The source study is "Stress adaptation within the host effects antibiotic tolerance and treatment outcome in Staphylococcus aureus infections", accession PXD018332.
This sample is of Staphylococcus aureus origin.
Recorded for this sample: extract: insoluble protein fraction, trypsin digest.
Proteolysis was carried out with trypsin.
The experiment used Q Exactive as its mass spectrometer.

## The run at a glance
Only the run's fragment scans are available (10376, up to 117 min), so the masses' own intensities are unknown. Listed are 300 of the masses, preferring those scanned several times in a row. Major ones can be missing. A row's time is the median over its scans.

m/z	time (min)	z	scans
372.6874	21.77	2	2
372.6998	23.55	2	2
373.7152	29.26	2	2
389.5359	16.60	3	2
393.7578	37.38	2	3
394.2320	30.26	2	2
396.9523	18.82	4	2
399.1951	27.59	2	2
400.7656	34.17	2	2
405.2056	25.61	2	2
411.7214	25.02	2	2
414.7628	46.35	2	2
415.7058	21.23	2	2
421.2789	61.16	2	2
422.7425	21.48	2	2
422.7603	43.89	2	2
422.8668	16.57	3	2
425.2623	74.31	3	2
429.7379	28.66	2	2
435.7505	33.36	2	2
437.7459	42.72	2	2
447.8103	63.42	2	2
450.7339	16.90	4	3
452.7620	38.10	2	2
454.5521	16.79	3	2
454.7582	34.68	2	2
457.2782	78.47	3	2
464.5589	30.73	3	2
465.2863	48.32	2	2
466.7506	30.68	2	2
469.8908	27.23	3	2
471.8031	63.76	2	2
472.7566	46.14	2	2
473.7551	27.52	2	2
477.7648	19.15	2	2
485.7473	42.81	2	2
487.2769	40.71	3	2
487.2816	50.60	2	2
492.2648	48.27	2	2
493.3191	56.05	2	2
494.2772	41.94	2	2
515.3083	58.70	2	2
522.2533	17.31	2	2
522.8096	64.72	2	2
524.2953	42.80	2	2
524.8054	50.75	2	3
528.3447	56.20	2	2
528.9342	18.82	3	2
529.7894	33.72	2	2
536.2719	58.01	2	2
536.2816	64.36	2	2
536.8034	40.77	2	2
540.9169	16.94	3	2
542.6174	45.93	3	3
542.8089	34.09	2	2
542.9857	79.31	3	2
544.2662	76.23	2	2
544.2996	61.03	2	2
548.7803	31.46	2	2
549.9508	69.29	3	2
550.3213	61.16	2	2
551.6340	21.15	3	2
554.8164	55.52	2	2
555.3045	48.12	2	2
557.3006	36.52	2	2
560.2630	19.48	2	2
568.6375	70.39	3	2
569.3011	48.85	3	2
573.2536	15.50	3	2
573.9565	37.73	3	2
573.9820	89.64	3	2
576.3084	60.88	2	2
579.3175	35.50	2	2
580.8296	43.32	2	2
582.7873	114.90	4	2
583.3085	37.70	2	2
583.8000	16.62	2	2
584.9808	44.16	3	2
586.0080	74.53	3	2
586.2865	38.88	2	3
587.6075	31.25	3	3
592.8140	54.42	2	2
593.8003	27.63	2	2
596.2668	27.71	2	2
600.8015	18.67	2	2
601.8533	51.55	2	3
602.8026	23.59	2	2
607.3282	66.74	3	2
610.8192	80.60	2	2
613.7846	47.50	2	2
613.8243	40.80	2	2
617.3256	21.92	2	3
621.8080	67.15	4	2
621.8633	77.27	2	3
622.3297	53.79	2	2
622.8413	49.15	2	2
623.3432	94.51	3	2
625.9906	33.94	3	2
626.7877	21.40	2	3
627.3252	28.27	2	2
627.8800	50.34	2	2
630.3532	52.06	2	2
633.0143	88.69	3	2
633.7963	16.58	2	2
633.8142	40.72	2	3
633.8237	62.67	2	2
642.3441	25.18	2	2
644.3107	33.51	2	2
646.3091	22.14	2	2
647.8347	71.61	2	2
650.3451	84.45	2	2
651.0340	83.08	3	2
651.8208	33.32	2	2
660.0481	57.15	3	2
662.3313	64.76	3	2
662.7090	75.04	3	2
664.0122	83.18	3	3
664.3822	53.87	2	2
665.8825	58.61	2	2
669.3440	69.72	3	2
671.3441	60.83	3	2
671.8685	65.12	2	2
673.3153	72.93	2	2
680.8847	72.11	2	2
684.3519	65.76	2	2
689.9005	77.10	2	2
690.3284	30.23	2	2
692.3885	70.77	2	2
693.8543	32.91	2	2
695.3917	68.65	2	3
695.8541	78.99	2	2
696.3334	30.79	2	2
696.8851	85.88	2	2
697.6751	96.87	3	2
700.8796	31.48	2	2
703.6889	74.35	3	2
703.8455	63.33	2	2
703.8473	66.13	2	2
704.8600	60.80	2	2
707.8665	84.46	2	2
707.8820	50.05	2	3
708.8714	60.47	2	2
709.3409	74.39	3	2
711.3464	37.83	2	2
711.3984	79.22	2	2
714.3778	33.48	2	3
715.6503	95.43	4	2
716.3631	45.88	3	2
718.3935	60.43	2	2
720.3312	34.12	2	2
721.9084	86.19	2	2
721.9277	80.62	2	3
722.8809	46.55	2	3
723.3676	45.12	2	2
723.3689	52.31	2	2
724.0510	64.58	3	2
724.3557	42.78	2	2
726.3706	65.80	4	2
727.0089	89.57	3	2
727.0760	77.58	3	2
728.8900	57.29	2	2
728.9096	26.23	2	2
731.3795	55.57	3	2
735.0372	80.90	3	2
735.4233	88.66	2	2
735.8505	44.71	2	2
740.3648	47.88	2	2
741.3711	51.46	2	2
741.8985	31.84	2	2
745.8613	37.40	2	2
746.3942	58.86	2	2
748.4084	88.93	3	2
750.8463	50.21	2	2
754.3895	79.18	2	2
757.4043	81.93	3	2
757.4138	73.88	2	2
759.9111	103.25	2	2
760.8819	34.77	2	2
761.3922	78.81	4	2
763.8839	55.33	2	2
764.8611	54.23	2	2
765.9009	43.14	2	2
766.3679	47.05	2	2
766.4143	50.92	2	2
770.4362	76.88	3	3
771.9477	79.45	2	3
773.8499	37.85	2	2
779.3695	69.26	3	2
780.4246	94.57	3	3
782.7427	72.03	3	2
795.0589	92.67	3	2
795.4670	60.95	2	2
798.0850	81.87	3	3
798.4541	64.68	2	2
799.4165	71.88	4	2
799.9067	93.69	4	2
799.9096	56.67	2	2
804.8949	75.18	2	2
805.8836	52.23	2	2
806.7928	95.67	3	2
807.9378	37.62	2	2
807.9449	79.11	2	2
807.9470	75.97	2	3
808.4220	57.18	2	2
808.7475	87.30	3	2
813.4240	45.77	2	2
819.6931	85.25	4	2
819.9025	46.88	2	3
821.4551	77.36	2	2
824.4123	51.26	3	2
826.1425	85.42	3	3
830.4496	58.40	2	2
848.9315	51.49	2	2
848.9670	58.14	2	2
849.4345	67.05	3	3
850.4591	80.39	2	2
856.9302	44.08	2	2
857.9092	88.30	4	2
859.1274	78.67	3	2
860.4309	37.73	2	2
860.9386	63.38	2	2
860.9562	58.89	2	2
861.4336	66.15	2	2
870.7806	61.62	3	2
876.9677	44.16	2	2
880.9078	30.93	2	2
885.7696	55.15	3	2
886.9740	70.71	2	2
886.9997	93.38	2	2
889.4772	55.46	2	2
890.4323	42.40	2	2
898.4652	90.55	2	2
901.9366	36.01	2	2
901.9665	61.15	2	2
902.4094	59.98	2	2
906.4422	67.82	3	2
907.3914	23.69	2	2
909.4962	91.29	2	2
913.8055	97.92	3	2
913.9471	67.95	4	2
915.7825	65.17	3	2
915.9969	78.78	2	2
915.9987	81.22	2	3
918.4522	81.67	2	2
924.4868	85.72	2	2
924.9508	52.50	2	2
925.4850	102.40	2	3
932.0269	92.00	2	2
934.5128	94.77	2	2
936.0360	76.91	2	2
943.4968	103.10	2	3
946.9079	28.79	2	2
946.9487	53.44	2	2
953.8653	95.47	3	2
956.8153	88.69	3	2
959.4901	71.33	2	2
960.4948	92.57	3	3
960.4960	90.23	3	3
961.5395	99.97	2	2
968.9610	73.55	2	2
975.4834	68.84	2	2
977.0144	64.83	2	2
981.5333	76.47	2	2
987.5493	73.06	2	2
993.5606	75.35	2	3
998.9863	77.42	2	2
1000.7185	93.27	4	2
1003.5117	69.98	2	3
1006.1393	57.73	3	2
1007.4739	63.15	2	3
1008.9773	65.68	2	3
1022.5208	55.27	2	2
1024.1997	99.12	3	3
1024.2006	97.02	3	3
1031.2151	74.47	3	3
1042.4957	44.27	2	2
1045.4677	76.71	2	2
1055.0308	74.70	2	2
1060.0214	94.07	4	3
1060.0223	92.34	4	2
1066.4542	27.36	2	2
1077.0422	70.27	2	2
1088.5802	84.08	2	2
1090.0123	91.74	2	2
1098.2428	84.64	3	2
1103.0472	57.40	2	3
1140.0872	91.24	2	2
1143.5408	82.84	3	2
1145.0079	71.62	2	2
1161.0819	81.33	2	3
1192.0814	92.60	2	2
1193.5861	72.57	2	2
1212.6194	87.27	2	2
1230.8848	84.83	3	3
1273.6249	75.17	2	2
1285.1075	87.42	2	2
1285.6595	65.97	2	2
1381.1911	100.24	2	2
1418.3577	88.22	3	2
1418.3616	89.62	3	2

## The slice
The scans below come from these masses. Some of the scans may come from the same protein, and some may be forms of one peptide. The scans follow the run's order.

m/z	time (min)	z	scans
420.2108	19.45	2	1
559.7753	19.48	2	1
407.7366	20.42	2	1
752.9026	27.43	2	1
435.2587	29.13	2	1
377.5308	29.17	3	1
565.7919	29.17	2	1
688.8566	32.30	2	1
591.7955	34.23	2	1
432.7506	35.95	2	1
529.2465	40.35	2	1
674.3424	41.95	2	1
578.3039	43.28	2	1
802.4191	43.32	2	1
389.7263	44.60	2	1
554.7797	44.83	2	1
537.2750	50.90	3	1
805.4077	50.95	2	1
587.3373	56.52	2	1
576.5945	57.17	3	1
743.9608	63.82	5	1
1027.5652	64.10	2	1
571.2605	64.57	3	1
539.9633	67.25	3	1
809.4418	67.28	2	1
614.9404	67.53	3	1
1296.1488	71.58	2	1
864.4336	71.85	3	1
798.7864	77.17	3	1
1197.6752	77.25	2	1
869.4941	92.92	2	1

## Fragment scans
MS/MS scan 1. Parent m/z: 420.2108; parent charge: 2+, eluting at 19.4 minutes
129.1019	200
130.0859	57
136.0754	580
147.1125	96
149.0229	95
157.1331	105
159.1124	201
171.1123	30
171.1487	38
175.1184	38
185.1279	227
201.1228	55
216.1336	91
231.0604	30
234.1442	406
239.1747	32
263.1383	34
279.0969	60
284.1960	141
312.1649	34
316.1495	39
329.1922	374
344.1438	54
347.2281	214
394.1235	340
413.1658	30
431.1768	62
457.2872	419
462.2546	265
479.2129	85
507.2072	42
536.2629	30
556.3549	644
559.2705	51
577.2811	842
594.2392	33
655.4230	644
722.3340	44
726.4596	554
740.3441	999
Fragment annotation: y1 = 147.11, y2 = 234.14, y3 = 347.23, y4 = 462.25, y5 = 577.28, y6 = 740.34, b2 = 263.14, y1-H2O = 129.10, y1-NH3 = 130.09, y2-H2O = 216.13, y5-H2O = 559.27, y6-H2O = 722.33, IS internal = 201.12, DD internal = 231.06, YD internal = 279.10, DIS internal = 316.15, DDI internal = 344.14, YDD internal = 394.12, DDIS internal = 431.18, YDDI internal = 507.21, imm Y = 136.08
Best hit: VYDDISK 0.99
From: Lipoprotein (lpl2_3, A0A380EDR7)

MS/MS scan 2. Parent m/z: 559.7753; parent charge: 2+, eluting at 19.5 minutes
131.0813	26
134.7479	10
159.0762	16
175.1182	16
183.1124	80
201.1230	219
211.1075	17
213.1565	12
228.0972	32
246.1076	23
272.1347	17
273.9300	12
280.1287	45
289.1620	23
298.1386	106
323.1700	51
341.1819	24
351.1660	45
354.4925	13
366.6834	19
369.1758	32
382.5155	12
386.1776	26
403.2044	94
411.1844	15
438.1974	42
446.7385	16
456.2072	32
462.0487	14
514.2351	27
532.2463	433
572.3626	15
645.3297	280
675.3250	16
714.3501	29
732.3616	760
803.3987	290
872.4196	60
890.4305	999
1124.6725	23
Fragment annotation: y1 = 175.12, y2 = 289.16, y3 = 403.20, y4 = 532.25, y5 = 645.33, y5++ = 323.17, y6 = 732.36, y6++ = 366.68, y7 = 803.40, y8 = 890.43, y2-NH3 = 272.13, y3-NH3 = 386.18, y4-H2O = 514.24, y6-H2O = 714.35, y8-H2O = 872.42, b2-H2O = 211.11, b3-H2O = 298.14, b4-H2O = 369.18, b5-H2O = 456.21, a2 = 201.12, SA-CO internal = 131.08, SA internal = 159.08, SAS-H2O internal = 228.10, SAS internal = 246.11
Best hit: EVSASIENNR 0.99
From: Arginase (arg, P60087)

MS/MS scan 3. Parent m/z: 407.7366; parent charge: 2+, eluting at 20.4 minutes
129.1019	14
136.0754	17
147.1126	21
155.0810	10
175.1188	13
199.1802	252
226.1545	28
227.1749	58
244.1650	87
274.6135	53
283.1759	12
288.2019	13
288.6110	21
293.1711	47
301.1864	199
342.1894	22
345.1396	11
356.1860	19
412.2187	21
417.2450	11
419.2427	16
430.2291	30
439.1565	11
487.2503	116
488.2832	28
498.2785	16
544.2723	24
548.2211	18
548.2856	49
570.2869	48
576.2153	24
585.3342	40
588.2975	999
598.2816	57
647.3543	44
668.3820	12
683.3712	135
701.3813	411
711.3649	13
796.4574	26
Fragment annotation: y1 = 147.11, y2 = 244.17, y3 = 301.19, y4 = 430.23, y5 = 487.25, y6 = 588.30, y7 = 701.38, b2 = 227.17, y1-H2O = 129.10, y2-H2O = 226.15, y3-H2O = 283.18, y4-H2O = 412.22, y6-H2O = 570.29, y7-H2O = 683.37, y7-H2O++ = 342.19, a2 = 199.18, GP internal = 155.08, TGEG internal = 345.14
Best hit: ILTGEGPK 0.99
From: Arginase (arg, P60087)

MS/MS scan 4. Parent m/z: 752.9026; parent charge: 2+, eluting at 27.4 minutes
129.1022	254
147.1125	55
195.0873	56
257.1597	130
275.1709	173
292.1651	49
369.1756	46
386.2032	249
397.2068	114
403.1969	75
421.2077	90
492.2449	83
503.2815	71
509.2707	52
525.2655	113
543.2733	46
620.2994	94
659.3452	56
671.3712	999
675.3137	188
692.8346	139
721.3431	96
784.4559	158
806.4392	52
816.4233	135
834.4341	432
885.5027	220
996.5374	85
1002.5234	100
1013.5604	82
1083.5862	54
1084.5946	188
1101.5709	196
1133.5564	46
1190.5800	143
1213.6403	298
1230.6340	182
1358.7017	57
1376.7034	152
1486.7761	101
Fragment annotation: y1 = 147.11, y2 = 275.17, y4 = 503.28, y6 = 671.37, y7 = 784.46, y8 = 885.50, y9 = 1013.56, y10 = 1084.59, y11 = 1213.64, y12 = 1376.70, b2 = 292.17, b3 = 421.21, b4 = 492.24, b5 = 620.30, b6 = 721.34, b7 = 834.43, b9 = 1002.52, b11 = 1230.63, b12 = 1358.70, y1-H2O = 129.10, y2-H2O = 257.16, y3-H2O = 386.20, y9-NH3 = 996.54, b3-H2O = 403.20, b7-H2O = 816.42, b10-H2O = 1083.59, a7 = 806.44, PAVE internal = 397.21, PAVEQ internal = 525.27
Best hit: KYEAQTIPAVEQK 0.99
From: Putative NAD(P)H nitroreductase SAV2523 (SAV2523, Q99RB2)

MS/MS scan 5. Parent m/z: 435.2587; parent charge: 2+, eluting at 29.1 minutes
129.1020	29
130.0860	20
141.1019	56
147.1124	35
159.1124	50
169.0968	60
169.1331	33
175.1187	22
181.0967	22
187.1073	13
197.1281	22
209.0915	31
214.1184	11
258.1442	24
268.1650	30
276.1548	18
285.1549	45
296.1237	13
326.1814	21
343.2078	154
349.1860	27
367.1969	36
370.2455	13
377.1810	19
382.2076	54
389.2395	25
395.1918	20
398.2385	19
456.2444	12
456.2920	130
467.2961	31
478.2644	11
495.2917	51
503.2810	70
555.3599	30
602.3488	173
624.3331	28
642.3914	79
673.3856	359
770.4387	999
Fragment annotation: y1 = 147.11, y2 = 276.15, y3 = 389.24, y4 = 503.28, y5 = 602.35, y6 = 673.39, y7 = 770.44, b2 = 197.13, b3 = 268.17, y1-H2O = 129.10, y1-NH3 = 130.09, y2-H2O = 258.14, a2 = 169.13, PA-CO internal = 141.10, PA internal = 169.10, VN internal = 214.12, AVN internal = 285.15, PAVN internal = 382.21, AVNI internal = 398.24, VNIE internal = 456.24, PAVNI internal = 495.29, PAVNIE internal = 624.33
Best hit: VPAVNIEK 0.99
From: Arginase (arg, P60087)
Probable second peptide in the scan: EPSVLPAR [z=2] - y1 = 175.12, y3 = 343.21, y4 = 456.29, y5 = 555.36, y6 = 642.39

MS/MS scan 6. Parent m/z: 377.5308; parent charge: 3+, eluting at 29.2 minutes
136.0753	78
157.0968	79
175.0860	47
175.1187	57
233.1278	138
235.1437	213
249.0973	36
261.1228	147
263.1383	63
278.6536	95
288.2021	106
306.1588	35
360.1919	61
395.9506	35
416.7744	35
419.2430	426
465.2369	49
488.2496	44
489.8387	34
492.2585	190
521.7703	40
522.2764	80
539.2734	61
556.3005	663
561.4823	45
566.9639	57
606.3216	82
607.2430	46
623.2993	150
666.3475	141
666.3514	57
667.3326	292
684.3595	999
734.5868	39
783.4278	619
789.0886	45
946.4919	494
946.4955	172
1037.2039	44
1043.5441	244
Fragment annotation: y1 = 175.12, y2 = 288.20, y3 = 419.24, y4 = 556.30, y4++ = 278.65, y5 = 684.36, y6 = 783.43, y7 = 946.49, y8 = 1043.54, y8++ = 522.28, y4-NH3 = 539.27, y5-NH3 = 667.33, y7-NH3++ = 465.24, a2 = 157.10, PY-CO internal = 233.13, YV-CO internal = 235.14, PY internal = 261.12, YV internal = 263.14, PYV internal = 360.19, PYVQ internal = 488.25, imm Y = 136.08
Best hit: SPYVQHMLR 0.99
From: Putative NAD(P)H nitroreductase SAV2523 (SAV2523, Q99RB2)

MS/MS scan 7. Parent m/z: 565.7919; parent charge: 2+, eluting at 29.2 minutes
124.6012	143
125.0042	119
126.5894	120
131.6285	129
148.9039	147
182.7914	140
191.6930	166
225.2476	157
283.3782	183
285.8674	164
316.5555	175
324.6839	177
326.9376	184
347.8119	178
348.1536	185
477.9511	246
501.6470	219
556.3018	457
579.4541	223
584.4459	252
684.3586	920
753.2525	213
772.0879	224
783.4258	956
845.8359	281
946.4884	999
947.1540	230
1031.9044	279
Same neutral mass as scan 6, at another charge and at about the same time. Recurring here: scan 6's y4, y5, y6 and y7.
Fragment annotation: y4 = 556.30, y5 = 684.36, y6 = 783.43, y7 = 946.49, b3 = 348.15
Best hit: SPYVQHMLR 0.99
From: Putative NAD(P)H nitroreductase SAV2523 (SAV2523, Q99RB2)

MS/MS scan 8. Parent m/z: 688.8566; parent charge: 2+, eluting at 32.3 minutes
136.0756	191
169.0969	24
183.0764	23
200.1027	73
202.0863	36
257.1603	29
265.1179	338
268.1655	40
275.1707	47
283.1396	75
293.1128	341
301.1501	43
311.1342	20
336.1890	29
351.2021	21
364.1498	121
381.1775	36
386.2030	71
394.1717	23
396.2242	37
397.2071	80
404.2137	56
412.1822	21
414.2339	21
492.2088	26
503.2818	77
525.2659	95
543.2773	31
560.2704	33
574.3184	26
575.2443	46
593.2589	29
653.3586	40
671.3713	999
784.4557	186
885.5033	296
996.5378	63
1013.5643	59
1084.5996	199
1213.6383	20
Against scan 4, the neutral mass is about 128.09 Da lighter. Shared peaks include scan 4's y2, y4, y6, y7, y8, y9, y10 and y11. Shifted by that mass: that scan's b3 to 293.11 (b2 here), b4 to 364.15 (b3 here), b5 to 492.21 (b4 here), b6 to 593.26 (b5 here).
Fragment annotation: y2 = 275.17, y3 = 404.21, y4 = 503.28, y5 = 574.32, y6 = 671.37, y6++ = 336.19, y7 = 784.46, y8 = 885.50, y9 = 1013.56, y10 = 1084.60, y11 = 1213.64, b2 = 293.11, b3 = 364.15, b4 = 492.21, b5 = 593.26, y2-H2O = 257.16, y3-H2O = 386.20, y6-H2O = 653.36, y9-NH3 = 996.54, b5-H2O = 575.24, a2 = 265.12, PA internal = 169.10, AQ internal = 200.10, PAV internal = 268.17, AQT-H2O internal = 283.14, AQT internal = 301.15, PAVE internal = 397.21, AQTI internal = 414.23, PAVEQ internal = 525.27, imm Y = 136.08
Best hit: YEAQTIPAVEQK 0.99
From: Putative NAD(P)H nitroreductase SAV2523 (SAV2523, Q99RB2)

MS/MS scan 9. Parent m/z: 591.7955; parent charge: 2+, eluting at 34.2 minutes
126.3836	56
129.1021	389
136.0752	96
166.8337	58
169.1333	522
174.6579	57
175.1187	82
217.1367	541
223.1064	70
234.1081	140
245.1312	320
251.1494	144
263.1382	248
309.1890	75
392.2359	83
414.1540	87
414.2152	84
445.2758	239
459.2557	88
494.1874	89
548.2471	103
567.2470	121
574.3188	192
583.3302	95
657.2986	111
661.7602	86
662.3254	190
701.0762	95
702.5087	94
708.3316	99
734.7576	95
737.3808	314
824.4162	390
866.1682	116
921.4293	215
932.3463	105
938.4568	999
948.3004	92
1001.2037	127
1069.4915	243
Fragment annotation: y4 = 445.28, y5 = 574.32, y6 = 737.38, y7 = 824.42, y8 = 938.46, y9 = 1069.49, b2 = 245.13, y1-H2O = 129.10, y8-NH3 = 921.43, a2 = 217.14, NSYE internal = 494.19, imm Y = 136.08
Best hit: LMNSYELNAK 0.99
From: Probable cell division protein WhiA (whiA, Q7A2U9)

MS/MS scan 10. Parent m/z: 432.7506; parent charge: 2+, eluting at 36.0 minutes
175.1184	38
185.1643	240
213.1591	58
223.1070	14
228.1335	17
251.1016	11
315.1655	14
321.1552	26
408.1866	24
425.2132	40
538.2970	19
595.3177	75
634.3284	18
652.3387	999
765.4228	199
Fragment annotation: y1 = 175.12, y3 = 425.21, y4 = 538.30, y5 = 595.32, y6 = 652.34, y7 = 765.42, b2 = 213.16, y2-NH3 = 321.16, y3-NH3 = 408.19, y6-H2O = 634.33, a2 = 185.16, SY-CO internal = 223.11, LGG internal = 228.13, SY internal = 251.10, GGLS internal = 315.17
Best hit: VLGGLSYR 0.99
From: Arginase (arg, P60087)

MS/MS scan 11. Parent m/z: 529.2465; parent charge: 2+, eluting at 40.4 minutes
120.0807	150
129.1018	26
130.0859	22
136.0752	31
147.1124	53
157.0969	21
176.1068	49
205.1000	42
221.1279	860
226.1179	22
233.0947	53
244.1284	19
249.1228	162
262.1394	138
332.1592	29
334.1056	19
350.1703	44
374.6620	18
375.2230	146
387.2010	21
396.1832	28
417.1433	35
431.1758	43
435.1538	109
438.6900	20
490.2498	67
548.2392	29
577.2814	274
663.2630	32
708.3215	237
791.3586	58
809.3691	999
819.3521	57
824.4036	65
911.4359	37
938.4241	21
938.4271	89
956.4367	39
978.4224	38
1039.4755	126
Fragment annotation: y1 = 147.11, y2 = 262.14, y3 = 375.22, y4 = 490.25, y5 = 577.28, y6 = 708.32, y7 = 809.37, y8 = 956.44, b2 = 249.12, b3 = 350.17, y1-H2O = 129.10, y1-NH3 = 130.09, y2-H2O = 244.13, y7-H2O = 791.36, y7-H2O++ = 396.18, y8-H2O = 938.43, b3-H2O = 332.16, a2 = 221.13, TM-CO internal = 205.10, TM internal = 233.09, MSD internal = 334.11, SDID internal = 431.18, TMSD internal = 435.15, imm F = 120.08
Best hit: TFTMSDIDK 0.99
From: Arginase (arg, P60087)

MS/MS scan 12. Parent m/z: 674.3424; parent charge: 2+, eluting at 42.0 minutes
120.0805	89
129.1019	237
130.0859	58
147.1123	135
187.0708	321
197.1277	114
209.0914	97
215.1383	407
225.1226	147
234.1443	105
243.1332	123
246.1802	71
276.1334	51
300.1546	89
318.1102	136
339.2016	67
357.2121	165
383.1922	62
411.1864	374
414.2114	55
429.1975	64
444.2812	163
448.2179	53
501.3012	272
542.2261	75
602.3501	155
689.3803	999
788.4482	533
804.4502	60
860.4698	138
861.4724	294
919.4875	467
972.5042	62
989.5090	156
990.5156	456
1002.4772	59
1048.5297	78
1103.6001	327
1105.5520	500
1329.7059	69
Fragment annotation: y1 = 147.11, y2 = 234.14, y4 = 444.28, y5 = 501.30, y6 = 602.35, y7 = 689.38, y8 = 788.45, y9 = 919.49, y10 = 1048.53, y11 = 1105.55, b2 = 243.13, b3 = 300.15, b4 = 429.20, y1-H2O = 129.10, y1-NH3 = 130.09, b2-H2O = 225.12, b4-H2O = 411.19, b5-H2O = 542.23, a2 = 215.14, GE internal = 187.07, GEM internal = 318.11
Best hit: ELGEMVSTGPISK 0.99
From: Probable cell division protein WhiA (whiA, Q7A2U9)

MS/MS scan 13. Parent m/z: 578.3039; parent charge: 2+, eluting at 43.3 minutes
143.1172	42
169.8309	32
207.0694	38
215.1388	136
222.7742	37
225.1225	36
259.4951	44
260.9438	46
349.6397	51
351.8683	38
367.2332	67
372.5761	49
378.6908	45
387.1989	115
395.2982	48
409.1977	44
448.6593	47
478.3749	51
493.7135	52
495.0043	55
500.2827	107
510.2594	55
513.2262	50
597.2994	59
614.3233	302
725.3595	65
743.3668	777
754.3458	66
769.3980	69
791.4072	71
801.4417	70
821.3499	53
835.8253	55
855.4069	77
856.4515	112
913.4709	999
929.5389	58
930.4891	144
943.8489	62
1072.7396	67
Fragment annotation: y3 = 387.20, y4 = 500.28, y5 = 614.32, y6 = 743.37, y7 = 856.45, y8 = 913.47, b7 = 769.40, y5-NH3 = 597.30, y6-H2O = 725.36, b2-H2O = 225.12, a2 = 215.14
Best hit: EIGIENLPDR 0.99
From: Probable cell division protein WhiA (whiA, Q7A2U9)

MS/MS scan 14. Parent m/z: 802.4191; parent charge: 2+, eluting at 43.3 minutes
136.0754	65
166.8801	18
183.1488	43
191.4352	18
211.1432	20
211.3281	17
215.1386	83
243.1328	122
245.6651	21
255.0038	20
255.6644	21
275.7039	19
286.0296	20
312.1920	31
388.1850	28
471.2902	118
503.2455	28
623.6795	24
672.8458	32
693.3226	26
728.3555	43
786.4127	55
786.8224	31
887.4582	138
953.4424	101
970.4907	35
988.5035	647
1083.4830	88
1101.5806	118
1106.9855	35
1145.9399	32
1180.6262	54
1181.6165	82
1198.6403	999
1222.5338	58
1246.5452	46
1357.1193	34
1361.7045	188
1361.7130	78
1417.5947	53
Fragment annotation: y4 = 471.29, y7 = 786.41, y8 = 887.46, y9 = 988.50, y10 = 1101.58, y11 = 1198.64, y12 = 1361.70, b2 = 243.13, b4 = 503.25, y9-H2O = 970.49, y11-H2O = 1180.63, y11-NH3 = 1181.62, y12-NH3++ = 672.85, b3-H2O = 388.19, a2 = 215.14, PI-CO internal = 183.15, PI internal = 211.14, PIT internal = 312.19, imm Y = 136.08
Best hit: EIYPITTNNSPNLK 0.99
From: Lipoprotein (lpl2_3, A0A380EDR7)

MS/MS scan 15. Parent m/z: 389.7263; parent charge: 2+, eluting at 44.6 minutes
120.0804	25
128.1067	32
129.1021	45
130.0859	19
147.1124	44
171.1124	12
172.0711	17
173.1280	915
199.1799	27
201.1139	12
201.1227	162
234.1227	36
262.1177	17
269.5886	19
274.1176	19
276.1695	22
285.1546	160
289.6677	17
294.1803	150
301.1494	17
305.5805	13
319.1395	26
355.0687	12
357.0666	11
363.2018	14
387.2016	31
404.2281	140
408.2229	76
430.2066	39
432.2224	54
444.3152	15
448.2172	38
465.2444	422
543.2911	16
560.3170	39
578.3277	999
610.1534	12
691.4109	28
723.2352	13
Fragment annotation: y1 = 147.11, y2 = 294.18, y3 = 408.22, y4 = 465.24, y5 = 578.33, y5++ = 289.67, y6 = 691.41, b2 = 201.12, y1-H2O = 129.10, y1-NH3 = 130.09, y2-H2O = 276.17, y4-NH3 = 448.22, a2 = 173.13, LG internal = 171.11, GN internal = 172.07, NF-CO internal = 234.12, NF internal = 262.12, LGN internal = 285.15, GNF internal = 319.14, LGNF internal = 432.22, imm F = 120.08
Best hit: SLLGNFK 0.99
From: YtxH domain-containing protein (TMSFP482_17360, A0A5S9I5X8)

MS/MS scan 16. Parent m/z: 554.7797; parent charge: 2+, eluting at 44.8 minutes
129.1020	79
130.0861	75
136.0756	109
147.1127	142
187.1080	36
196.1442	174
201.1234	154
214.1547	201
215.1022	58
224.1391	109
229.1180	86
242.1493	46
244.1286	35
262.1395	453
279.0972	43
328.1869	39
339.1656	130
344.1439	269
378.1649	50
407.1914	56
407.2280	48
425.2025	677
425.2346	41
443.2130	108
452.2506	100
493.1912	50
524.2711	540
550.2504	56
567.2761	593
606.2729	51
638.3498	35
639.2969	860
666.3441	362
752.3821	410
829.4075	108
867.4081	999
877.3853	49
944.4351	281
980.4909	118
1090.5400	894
Fragment annotation: y1 = 147.11, y2 = 262.14, y3 = 425.20, y4 = 524.27, y5 = 639.30, y6 = 752.38, y7 = 867.41, y8 = 980.49, b2 = 242.15, y1-H2O = 129.10, y1-NH3 = 130.09, y2-H2O = 244.13, y3-H2O = 407.19, b2-H2O = 224.14, b3-H2O = 339.17, b4-H2O = 452.25, b5-H2O = 567.28, b6-H2O = 666.34, b7-H2O = 829.41, b8-H2O = 944.44, a2 = 214.15, DV-CO internal = 187.11, LD-CO internal = 201.12, DV internal = 215.10, LD internal = 229.12, YD internal = 279.10, LDV internal = 328.19, DLD internal = 344.14, DVY internal = 378.16, DLDV internal = 443.21, DVYD internal = 493.19, imm Y = 136.08
Best hit: QLDLDVYDK 0.99
From: Arginase (arg, P60087)

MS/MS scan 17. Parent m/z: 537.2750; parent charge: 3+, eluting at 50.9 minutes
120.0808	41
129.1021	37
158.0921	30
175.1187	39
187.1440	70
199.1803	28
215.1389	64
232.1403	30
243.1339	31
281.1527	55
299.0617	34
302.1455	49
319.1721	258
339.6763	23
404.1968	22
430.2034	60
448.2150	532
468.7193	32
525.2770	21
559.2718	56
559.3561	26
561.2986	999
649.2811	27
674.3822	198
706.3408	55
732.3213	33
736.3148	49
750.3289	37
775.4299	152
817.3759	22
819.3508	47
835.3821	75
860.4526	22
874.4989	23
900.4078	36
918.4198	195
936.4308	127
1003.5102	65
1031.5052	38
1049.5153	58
Fragment annotation: y1 = 175.12, y2 = 232.14, y3 = 319.17, y4 = 448.22, y5 = 561.30, y5++ = 281.15, y6 = 674.38, y7 = 775.43, b5 = 559.27, b6 = 706.34, b7 = 835.38, b8 = 936.43, b8++ = 468.72, b9 = 1049.52, y1-NH3 = 158.09, y3-NH3 = 302.15, y4-H2O = 430.20, b7-H2O = 817.38, b8-H2O = 918.42, b9-H2O = 1031.51, TI-CO internal = 187.14, TI internal = 215.14, LE internal = 243.13, imm F = 120.08
Best hit: VSKEDFETILESGR 0.99
From: Putative NAD(P)H nitroreductase SAV2523 (SAV2523, Q99RB2)

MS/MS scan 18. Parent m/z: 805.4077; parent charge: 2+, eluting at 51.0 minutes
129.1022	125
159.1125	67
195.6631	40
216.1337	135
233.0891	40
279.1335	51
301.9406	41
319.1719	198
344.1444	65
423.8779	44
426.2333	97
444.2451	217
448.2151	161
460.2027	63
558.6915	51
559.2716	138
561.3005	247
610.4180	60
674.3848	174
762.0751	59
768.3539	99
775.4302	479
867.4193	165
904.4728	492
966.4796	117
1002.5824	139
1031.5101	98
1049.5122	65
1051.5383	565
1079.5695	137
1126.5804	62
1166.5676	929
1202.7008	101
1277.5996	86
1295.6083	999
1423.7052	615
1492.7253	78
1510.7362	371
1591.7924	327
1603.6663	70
Same neutral mass as scan 17, at another charge and at about the same time. Recurring here: scan 17's b5, b9, y3, y4, y5, y6 and y7.
Fragment annotation: y3 = 319.17, y4 = 448.22, y5 = 561.30, y6 = 674.38, y7 = 775.43, y8 = 904.47, y9 = 1051.54, y10 = 1166.57, y11 = 1295.61, y12 = 1423.71, y13 = 1510.74, b4 = 444.25, b5 = 559.27, b9 = 1049.51, y11-H2O = 1277.60, y13-H2O = 1492.73, b4-H2O = 426.23, b8-NH3++ = 460.20, b9-H2O = 1031.51, a2 = 159.11, SK internal = 216.13
Best hit: VSKEDFETILESGR 0.99
From: Putative NAD(P)H nitroreductase SAV2523 (SAV2523, Q99RB2)

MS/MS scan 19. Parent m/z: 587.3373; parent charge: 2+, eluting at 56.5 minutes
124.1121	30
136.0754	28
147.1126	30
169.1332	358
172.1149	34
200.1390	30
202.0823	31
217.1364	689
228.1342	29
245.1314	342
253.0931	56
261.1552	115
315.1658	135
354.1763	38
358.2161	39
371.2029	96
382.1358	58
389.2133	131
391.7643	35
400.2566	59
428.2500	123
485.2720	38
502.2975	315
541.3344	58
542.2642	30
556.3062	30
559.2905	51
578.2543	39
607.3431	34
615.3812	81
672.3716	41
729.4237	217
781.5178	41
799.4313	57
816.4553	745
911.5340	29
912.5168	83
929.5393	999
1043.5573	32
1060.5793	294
Fragment annotation: y1 = 147.11, y2 = 261.16, y3 = 389.21, y4 = 502.30, y5 = 615.38, y6 = 729.42, y7 = 816.46, y8 = 929.54, y9 = 1060.58, b2 = 245.13, b3 = 358.22, b5 = 559.29, b6 = 672.37, y3-H2O = 371.20, y4-NH3 = 485.27, y7-NH3 = 799.43, y8-H2O = 911.53, y8-NH3 = 912.52, y9-NH3 = 1043.56, b5-NH3 = 542.26, a2 = 217.14, NI-CO internal = 200.14, SN internal = 202.08, NI internal = 228.13, LSN internal = 315.17, LSNI internal = 428.25
Best hit: IMLSNILQNK 0.99
From: NAD(P)/FAD-dependent oxidoreductase (G0004_08445, A0A6B3IPP6)

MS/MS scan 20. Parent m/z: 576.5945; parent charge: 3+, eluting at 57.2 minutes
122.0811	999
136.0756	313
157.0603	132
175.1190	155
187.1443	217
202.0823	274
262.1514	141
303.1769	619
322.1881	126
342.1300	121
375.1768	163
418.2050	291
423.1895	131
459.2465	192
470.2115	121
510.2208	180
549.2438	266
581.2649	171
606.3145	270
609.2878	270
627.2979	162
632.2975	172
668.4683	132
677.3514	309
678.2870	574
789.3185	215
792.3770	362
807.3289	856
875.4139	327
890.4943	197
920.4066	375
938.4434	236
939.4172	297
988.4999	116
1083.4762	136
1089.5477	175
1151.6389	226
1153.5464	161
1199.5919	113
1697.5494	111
Fragment annotation: y1 = 175.12, y2 = 322.19, y3 = 459.25, y4 = 606.31, y5 = 677.35, y6 = 792.38, y7 = 939.42, y7++ = 470.21, y9 = 1153.55, b2 = 202.08, y7-CH4SO = 875.41, y8-CH4SO = 988.50, y9-CH4SO = 1089.55, y10-H2O++ = 632.30
Best hit: SNMNQTIM[Oxidation]DAFHFR 0.99
From: Putative NAD(P)H nitroreductase SAV2523 (SAV2523, Q99RB2)
Probable second peptide in the scan: EETVSVYLEEMDQR [z=3] - y2 = 303.18, y3 = 418.21, y4 = 549.24, y5 = 678.29, y6 = 807.33, y8 = 1083.48

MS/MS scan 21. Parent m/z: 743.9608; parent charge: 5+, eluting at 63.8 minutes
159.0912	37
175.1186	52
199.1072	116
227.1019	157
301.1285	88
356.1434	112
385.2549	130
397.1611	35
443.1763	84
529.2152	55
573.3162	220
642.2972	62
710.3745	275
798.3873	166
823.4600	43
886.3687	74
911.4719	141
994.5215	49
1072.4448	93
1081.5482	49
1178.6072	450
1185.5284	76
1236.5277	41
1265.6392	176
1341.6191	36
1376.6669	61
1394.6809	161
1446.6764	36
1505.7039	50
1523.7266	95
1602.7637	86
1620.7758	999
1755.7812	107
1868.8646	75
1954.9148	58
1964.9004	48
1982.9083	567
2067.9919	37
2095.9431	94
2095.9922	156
Fragment annotation: y1 = 175.12, y3 = 385.25, y5 = 573.32, y6 = 710.37, y7 = 823.46, y9 = 994.52, y10 = 1081.55, y11 = 1178.61, y12 = 1265.64, y13 = 1394.68, y14 = 1523.73, y15 = 1620.78, b2 = 301.13, b4 = 529.22, b5 = 642.30, b7 = 798.39, b8 = 911.47, b12 = 1446.68, b15 = 1755.78, b16 = 1868.86, b17 = 1982.91, b18 = 2095.99, y13-H2O = 1376.67, y14-H2O = 1505.70, y15-H2O = 1602.76, b3-H2O = 397.16, b17-H2O = 1964.90, a17 = 1954.91, a18 = 2067.99, PE-CO internal = 199.11, PE internal = 227.10, PEE internal = 356.14, PEES internal = 443.18, imm W = 159.09
Best hit: HYNNLGVIWYDAHGDLNIPEESPSGNIHGMPLR 0.99
From: Arginase (arg, P60087)

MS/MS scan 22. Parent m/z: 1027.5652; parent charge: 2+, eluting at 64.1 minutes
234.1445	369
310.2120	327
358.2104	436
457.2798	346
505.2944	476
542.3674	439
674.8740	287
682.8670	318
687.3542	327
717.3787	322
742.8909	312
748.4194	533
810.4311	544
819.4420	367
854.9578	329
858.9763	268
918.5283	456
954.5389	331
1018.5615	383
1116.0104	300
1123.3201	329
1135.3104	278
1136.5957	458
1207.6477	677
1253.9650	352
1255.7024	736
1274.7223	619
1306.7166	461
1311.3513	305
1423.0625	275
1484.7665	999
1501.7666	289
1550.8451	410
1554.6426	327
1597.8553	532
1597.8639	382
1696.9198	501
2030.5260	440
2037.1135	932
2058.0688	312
Fragment annotation: y2 = 234.14, y5 = 505.29, y8 = 748.42, y10 = 918.53, y13 = 1255.70, y16 = 1484.77, y16++ = 742.89, y17 = 1597.86, y18 = 1696.92, b3 = 358.21, b4 = 457.28, b11 = 1136.60, b12 = 1207.65, b13 = 1306.72, prec-H2O++ = 1018.56, PLV internal = 310.21
Best hit: FPLVLGGDHSIAVGSVSAISK 0.90
From: Arginase (arg, P60087)

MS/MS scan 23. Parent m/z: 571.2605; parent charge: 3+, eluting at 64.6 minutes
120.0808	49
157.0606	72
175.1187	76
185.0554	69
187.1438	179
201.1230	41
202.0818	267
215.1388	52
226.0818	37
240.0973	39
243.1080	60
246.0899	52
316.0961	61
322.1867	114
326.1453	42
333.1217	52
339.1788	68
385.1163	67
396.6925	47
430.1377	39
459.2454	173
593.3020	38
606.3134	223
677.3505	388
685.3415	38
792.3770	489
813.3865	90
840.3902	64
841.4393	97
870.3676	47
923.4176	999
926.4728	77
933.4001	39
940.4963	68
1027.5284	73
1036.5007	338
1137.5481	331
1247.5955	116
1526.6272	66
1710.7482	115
Compared with scan 20, the neutral mass is about 16.00 Da lighter. The peaks in common include that scan's b2, y1, y2, y3, y4, y5 and y6. Moved by the same mass: scan 20's y7 to 923.42, y9 to 1137.55.
Fragment annotation: y1 = 175.12, y2 = 322.19, y3 = 459.25, y4 = 606.31, y5 = 677.35, y5++ = 339.18, y6 = 792.38, y6++ = 396.69, y7 = 923.42, y8 = 1036.50, y9 = 1137.55, b2 = 202.08, b3 = 333.12, y10-H2O = 1247.60, b2-NH3 = 185.06, b3-NH3 = 316.10, b4-NH3 = 430.14, TI-CO internal = 187.14, TI internal = 215.14, NQ internal = 243.11, NM internal = 246.09, imm F = 120.08
Best hit: SNMNQTIMDAFHFR 0.99
From: Putative NAD(P)H nitroreductase SAV2523 (SAV2523, Q99RB2)

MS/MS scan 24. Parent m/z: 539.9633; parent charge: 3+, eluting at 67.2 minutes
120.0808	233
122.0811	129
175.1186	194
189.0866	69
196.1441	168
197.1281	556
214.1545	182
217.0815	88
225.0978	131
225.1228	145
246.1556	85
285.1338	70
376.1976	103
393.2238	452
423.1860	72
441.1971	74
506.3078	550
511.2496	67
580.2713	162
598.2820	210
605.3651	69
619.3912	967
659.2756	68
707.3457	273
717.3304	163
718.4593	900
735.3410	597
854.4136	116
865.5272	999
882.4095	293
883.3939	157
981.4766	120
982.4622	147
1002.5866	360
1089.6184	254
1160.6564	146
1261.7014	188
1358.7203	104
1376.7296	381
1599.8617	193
Fragment annotation: y1 = 175.12, y2 = 246.16, y3 = 393.22, y4 = 506.31, y5 = 619.39, y6 = 718.46, y7 = 865.53, y8 = 1002.59, y9 = 1089.62, y10 = 1160.66, y11 = 1261.70, y12 = 1376.73, y3-NH3 = 376.20, y12-H2O = 1358.72, b2-NH3 = 225.12, b4-NH3 = 441.20, b5-H2O = 511.25, b6-H2O = 598.28, b7-H2O = 735.34, b8-H2O = 882.41, b8-NH3 = 883.39, b9-H2O = 981.48, b9-NH3 = 982.46, a2 = 214.15, DT-CO internal = 189.09, DT internal = 217.08, SH internal = 225.10, HF internal = 285.13, imm F = 120.08
Best hit: QLDTASHFVLIFAR 0.99
From: Putative NAD(P)H nitroreductase SAV2523 (SAV2523, Q99RB2)

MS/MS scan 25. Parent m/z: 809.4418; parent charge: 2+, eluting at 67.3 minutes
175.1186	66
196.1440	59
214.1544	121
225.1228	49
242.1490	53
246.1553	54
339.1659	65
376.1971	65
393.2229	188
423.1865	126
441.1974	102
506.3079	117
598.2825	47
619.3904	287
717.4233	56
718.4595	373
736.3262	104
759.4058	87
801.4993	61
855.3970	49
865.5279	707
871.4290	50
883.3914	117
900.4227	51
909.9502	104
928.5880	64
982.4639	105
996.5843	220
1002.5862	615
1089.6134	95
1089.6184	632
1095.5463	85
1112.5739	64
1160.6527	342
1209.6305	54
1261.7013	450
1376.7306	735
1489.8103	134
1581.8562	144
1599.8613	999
Same neutral mass as scan 24, at another charge and at about the same time. Shared peaks include that scan's y5, y6, y7, y8, y9, y10, y11 and y12.
Fragment annotation: y1 = 175.12, y2 = 246.16, y3 = 393.22, y4 = 506.31, y5 = 619.39, y6 = 718.46, y7 = 865.53, y8 = 1002.59, y9 = 1089.62, y10 = 1160.65, y11 = 1261.70, y12 = 1376.73, y13 = 1489.81, b2 = 242.15, b8 = 900.42, b10 = 1112.57, y3-NH3 = 376.20, b2-NH3 = 225.12, b3-H2O = 339.17, b4-NH3 = 441.20, b6-H2O = 598.28, b7-NH3 = 736.33, b8-NH3 = 883.39, b9-NH3 = 982.46, b10-NH3 = 1095.55, a2 = 214.15
Best hit: QLDTASHFVLIFAR 0.99
From: Putative NAD(P)H nitroreductase SAV2523 (SAV2523, Q99RB2)

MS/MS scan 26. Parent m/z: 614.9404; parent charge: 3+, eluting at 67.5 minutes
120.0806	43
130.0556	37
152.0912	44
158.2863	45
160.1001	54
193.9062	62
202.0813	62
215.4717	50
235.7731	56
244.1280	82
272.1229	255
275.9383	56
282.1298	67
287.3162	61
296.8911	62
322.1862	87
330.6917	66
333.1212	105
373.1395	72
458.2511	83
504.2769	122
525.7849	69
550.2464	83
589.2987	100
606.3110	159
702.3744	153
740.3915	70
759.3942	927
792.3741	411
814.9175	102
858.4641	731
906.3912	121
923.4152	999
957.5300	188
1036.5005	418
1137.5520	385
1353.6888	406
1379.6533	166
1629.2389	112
Relative to scan 23, this peptide measures about 131.04 Da heavier. The peaks in common include scan 23's y2, y4, y6, y7, y8 and y9. Shifted by that mass: scan 23's b2 to 333.12 (b3 here).
Fragment annotation: y2 = 322.19, y4 = 606.31, y6 = 792.37, y7 = 923.42, y8 = 1036.50, y9 = 1137.55, y11 = 1379.65, b3 = 333.12, y7-NH3 = 906.39, SN internal = 202.08, imm F = 120.08
Best hit: MSNMNQTIMDAFHFR 0.99
From: Putative NAD(P)H nitroreductase SAV2523 (SAV2523, Q99RB2)

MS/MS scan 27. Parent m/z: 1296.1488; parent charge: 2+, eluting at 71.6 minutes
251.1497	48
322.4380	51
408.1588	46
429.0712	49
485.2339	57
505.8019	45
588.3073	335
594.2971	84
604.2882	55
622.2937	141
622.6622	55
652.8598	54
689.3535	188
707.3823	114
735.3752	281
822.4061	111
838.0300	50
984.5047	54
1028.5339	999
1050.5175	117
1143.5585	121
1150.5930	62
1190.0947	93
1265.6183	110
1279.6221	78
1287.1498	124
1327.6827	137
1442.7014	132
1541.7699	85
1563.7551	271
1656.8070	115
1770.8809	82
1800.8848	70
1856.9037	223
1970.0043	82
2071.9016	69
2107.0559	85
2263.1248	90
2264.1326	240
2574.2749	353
Fragment annotation: y6 = 588.31, y7 = 689.35, y10 = 1028.53, y11 = 1143.56, y13 = 1327.68, y14 = 1442.70, y15 = 1541.77, y16 = 1656.81, y18 = 1856.90, y19 = 1970.00, y20 = 2107.06, y22 = 2263.12, b5 = 485.23, b6 = 622.29, b7 = 735.38, b8 = 822.41, b10 = 1050.52, b15 = 1563.76, b6-H2O = 604.29, a6 = 594.30, a7 = 707.38, prec-H2O++ = 1287.15, HL internal = 251.15, y22 isotope = 2264.13
Best hit: NVDGVHLSLDVDALDPLETPGTGTR 0.80; else NVDGVHLSLDVDAIDPLETPGTGTR 0.15
The I/L forms fit the peaks equally well.
From: Arginase (arg, P60087)

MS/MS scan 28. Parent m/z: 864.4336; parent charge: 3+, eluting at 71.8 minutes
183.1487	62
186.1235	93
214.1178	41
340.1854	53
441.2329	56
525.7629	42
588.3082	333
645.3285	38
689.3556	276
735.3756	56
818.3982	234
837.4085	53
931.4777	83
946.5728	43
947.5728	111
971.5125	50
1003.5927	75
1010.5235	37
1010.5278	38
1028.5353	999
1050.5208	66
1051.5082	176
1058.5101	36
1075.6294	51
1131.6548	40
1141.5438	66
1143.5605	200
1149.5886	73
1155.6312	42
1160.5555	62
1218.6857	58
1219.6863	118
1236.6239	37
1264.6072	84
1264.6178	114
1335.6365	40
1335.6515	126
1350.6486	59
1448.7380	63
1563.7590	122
Fragment annotation: y6 = 588.31, y7 = 689.36, y8 = 818.40, y9 = 931.48, y10 = 1028.54, y11 = 1143.56, b2 = 214.12, b7 = 735.38, b10 = 1050.52, b10++ = 525.76, b11 = 1149.59, b12 = 1264.62, b13 = 1335.65, b14 = 1448.74, b15 = 1563.76, y10-H2O = 1010.53, a2 = 186.12, a12 = 1236.62, PLE internal = 340.19, PLET internal = 441.23
Best hit: NVDGVHLSLDVDALDPLETPGTGTR 0.80; else NVDGVHLSLDVDAIDPLETPGTGTR 0.15
The I/L forms fit the peaks equally well.
From: Arginase (arg, P60087)

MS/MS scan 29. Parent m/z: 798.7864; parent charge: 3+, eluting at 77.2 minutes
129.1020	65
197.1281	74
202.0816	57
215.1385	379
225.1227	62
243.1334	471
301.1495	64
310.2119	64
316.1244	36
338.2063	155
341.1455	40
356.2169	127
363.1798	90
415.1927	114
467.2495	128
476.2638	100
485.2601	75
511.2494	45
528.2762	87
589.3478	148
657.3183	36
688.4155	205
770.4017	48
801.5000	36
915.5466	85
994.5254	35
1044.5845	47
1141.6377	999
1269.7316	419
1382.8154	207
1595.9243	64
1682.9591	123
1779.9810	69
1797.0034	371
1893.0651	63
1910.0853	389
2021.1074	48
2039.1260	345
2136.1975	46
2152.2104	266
Fragment annotation: y3 = 363.18, y4 = 476.26, y5 = 589.35, y6 = 688.42, y7 = 801.50, y8 = 915.55, y9 = 1044.58, y10 = 1141.64, y11 = 1269.73, y12 = 1382.82, y14 = 1595.92, y15 = 1682.96, y16 = 1797.00, y17 = 1910.09, y18 = 2039.13, y19 = 2152.21, b2 = 243.13, b3 = 356.22, b4 = 485.26, y16-NH3 = 1779.98, y17-NH3 = 1893.07, y18-H2O = 2021.11, b2-H2O = 225.12, b3-H2O = 338.21, b4-H2O = 467.25, b9-H2O = 994.53, a2 = 215.14, NS internal = 202.08, SNV internal = 301.15, NSN internal = 316.12, PEN internal = 341.15, NSNV internal = 415.19
Best hit: ELLELNSNVIKPENIVLIGMR 0.99
From: Arginase (arg, P60087)

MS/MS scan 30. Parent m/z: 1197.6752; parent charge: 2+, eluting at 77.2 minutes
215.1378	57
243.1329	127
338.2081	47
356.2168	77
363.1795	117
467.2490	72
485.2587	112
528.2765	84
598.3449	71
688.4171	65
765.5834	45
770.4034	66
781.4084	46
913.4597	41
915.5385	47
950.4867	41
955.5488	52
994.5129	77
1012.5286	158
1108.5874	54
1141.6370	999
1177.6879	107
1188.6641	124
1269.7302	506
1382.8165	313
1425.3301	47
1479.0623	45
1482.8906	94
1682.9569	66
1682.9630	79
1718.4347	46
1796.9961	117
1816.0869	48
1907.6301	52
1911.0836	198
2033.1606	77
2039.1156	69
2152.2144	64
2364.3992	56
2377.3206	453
Same neutral mass as scan 29, in a different charge state and at about the same time. The peaks in common include that scan's y8, y10, y11, y12, y15, y16, y18 and y19.
Fragment annotation: y3 = 363.18, y6 = 688.42, y8 = 915.54, y10 = 1141.64, y11 = 1269.73, y12 = 1382.82, y15 = 1682.96, y16 = 1797.00, y17++ = 955.55, y18 = 2039.12, y19 = 2152.21, b2 = 243.13, b3 = 356.22, b4 = 485.26, b5 = 598.34, b8 = 913.46, b9 = 1012.53, b3-H2O = 338.21, b4-H2O = 467.25, b7-H2O = 781.41, b9-H2O = 994.51, b10-NH3 = 1108.59, a2 = 215.14, prec-H2O++ = 1188.66
Best hit: ELLELNSNVIKPENIVLIGMR 0.99
From: Arginase (arg, P60087)

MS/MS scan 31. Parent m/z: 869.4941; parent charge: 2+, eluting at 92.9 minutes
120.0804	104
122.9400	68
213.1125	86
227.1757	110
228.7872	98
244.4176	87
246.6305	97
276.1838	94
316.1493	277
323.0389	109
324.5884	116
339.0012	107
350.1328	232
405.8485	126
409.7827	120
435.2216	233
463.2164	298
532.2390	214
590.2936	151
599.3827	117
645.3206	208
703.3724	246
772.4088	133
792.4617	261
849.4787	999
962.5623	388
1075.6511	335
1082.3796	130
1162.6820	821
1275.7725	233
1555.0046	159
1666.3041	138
Fragment annotation: y7 = 792.46, y8 = 849.48, y9 = 962.56, y10 = 1075.65, y11 = 1162.68, y12 = 1275.77, b3 = 316.15, b4 = 463.22, b6-H2O = 645.32, a4 = 435.22, LI internal = 227.18, SDF internal = 350.13, imm F = 120.08
Best hit: ISDFLSLIGGYQALLK 0.90
From: Probable cell division protein WhiA (whiA, Q7A2U9)

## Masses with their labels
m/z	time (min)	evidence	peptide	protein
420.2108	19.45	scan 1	VYDDISK	Lipoprotein (A0A380EDR7)
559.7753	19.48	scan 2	EVSASIENNR	arg
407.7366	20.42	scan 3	ILTGEGPK	arg
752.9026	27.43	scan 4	KYEAQTIPAVEQK	SAV2523
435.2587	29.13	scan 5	VPAVNIEK	arg
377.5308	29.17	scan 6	SPYVQHMLR	SAV2523
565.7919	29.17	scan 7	SPYVQHMLR	SAV2523
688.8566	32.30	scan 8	YEAQTIPAVEQK	SAV2523
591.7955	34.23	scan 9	LMNSYELNAK	whiA
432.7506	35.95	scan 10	VLGGLSYR	arg
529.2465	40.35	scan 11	TFTMSDIDK	arg
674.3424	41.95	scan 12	ELGEMVSTGPISK	whiA
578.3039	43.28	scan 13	EIGIENLPDR	whiA
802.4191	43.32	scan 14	EIYPITTNNSPNLK	Lipoprotein (A0A380EDR7)
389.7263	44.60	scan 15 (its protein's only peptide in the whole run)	SLLGNFK	YtxH domain-containing protein (A0A5S9I5X8) (rests on one peptide)
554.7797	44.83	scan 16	QLDLDVYDK	arg
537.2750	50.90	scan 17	VSKEDFETILESGR	SAV2523
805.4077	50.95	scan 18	VSKEDFETILESGR	SAV2523
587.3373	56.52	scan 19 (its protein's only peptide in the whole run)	IMLSNILQNK	NAD(P)/FAD-dependent oxidoreductase (A0A6B3IPP6) (rests on one peptide)
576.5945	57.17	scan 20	SNMNQTIM[Oxidation]DAFHFR	SAV2523
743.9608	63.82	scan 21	HYNNLGVIWYDAHGDLNIPEESPSGNIHGMPLR	arg
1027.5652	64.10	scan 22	FPLVLGGDHSIAVGSVSAISK	arg
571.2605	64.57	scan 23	SNMNQTIMDAFHFR	SAV2523
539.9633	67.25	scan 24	QLDTASHFVLIFAR	SAV2523
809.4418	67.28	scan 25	QLDTASHFVLIFAR	SAV2523
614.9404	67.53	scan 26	MSNMNQTIMDAFHFR	SAV2523
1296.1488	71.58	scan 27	NVDGVHLSLDVDALDPLETPGTGTR (I or L uncertain)	arg
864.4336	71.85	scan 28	NVDGVHLSLDVDALDPLETPGTGTR (I or L uncertain)	arg
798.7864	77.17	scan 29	ELLELNSNVIKPENIVLIGMR	arg
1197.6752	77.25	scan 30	ELLELNSNVIKPENIVLIGMR	arg
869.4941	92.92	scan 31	ISDFLSLIGGYQALLK	whiA

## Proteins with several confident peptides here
- Scans 1 and 14: 2 peptides of Lipoprotein (lpl2_3, A0A380EDR7). These scans cover residues 140-146 and 227-240 of its 286 residues.
- Scans 2, 3, 5, 10, 11, 16, 21, 22, 27, 28, 29 and 30: 10 peptides of Arginase (arg, P60087). These scans cover residues 41-49, 54-61, 85-177, 194-202 and 220-252 of its 302 residues.
- Scans 4, 6, 7, 8, 17, 18, 20, 23, 24, 25 and 26: 7 peptides of Putative NAD(P)H nitroreductase SAV2523 (SAV2523, Q99RB2). These scans cover residues 1-15, 27-40, 75-88, 95-103 and 107-119 of its 223 residues.
- Scans 9, 12, 13 and 31: 4 peptides of Probable cell division protein WhiA (whiA, Q7A2U9). These scans cover residues 163-172, 190-205, 250-259 and 277-289 of its 314 residues.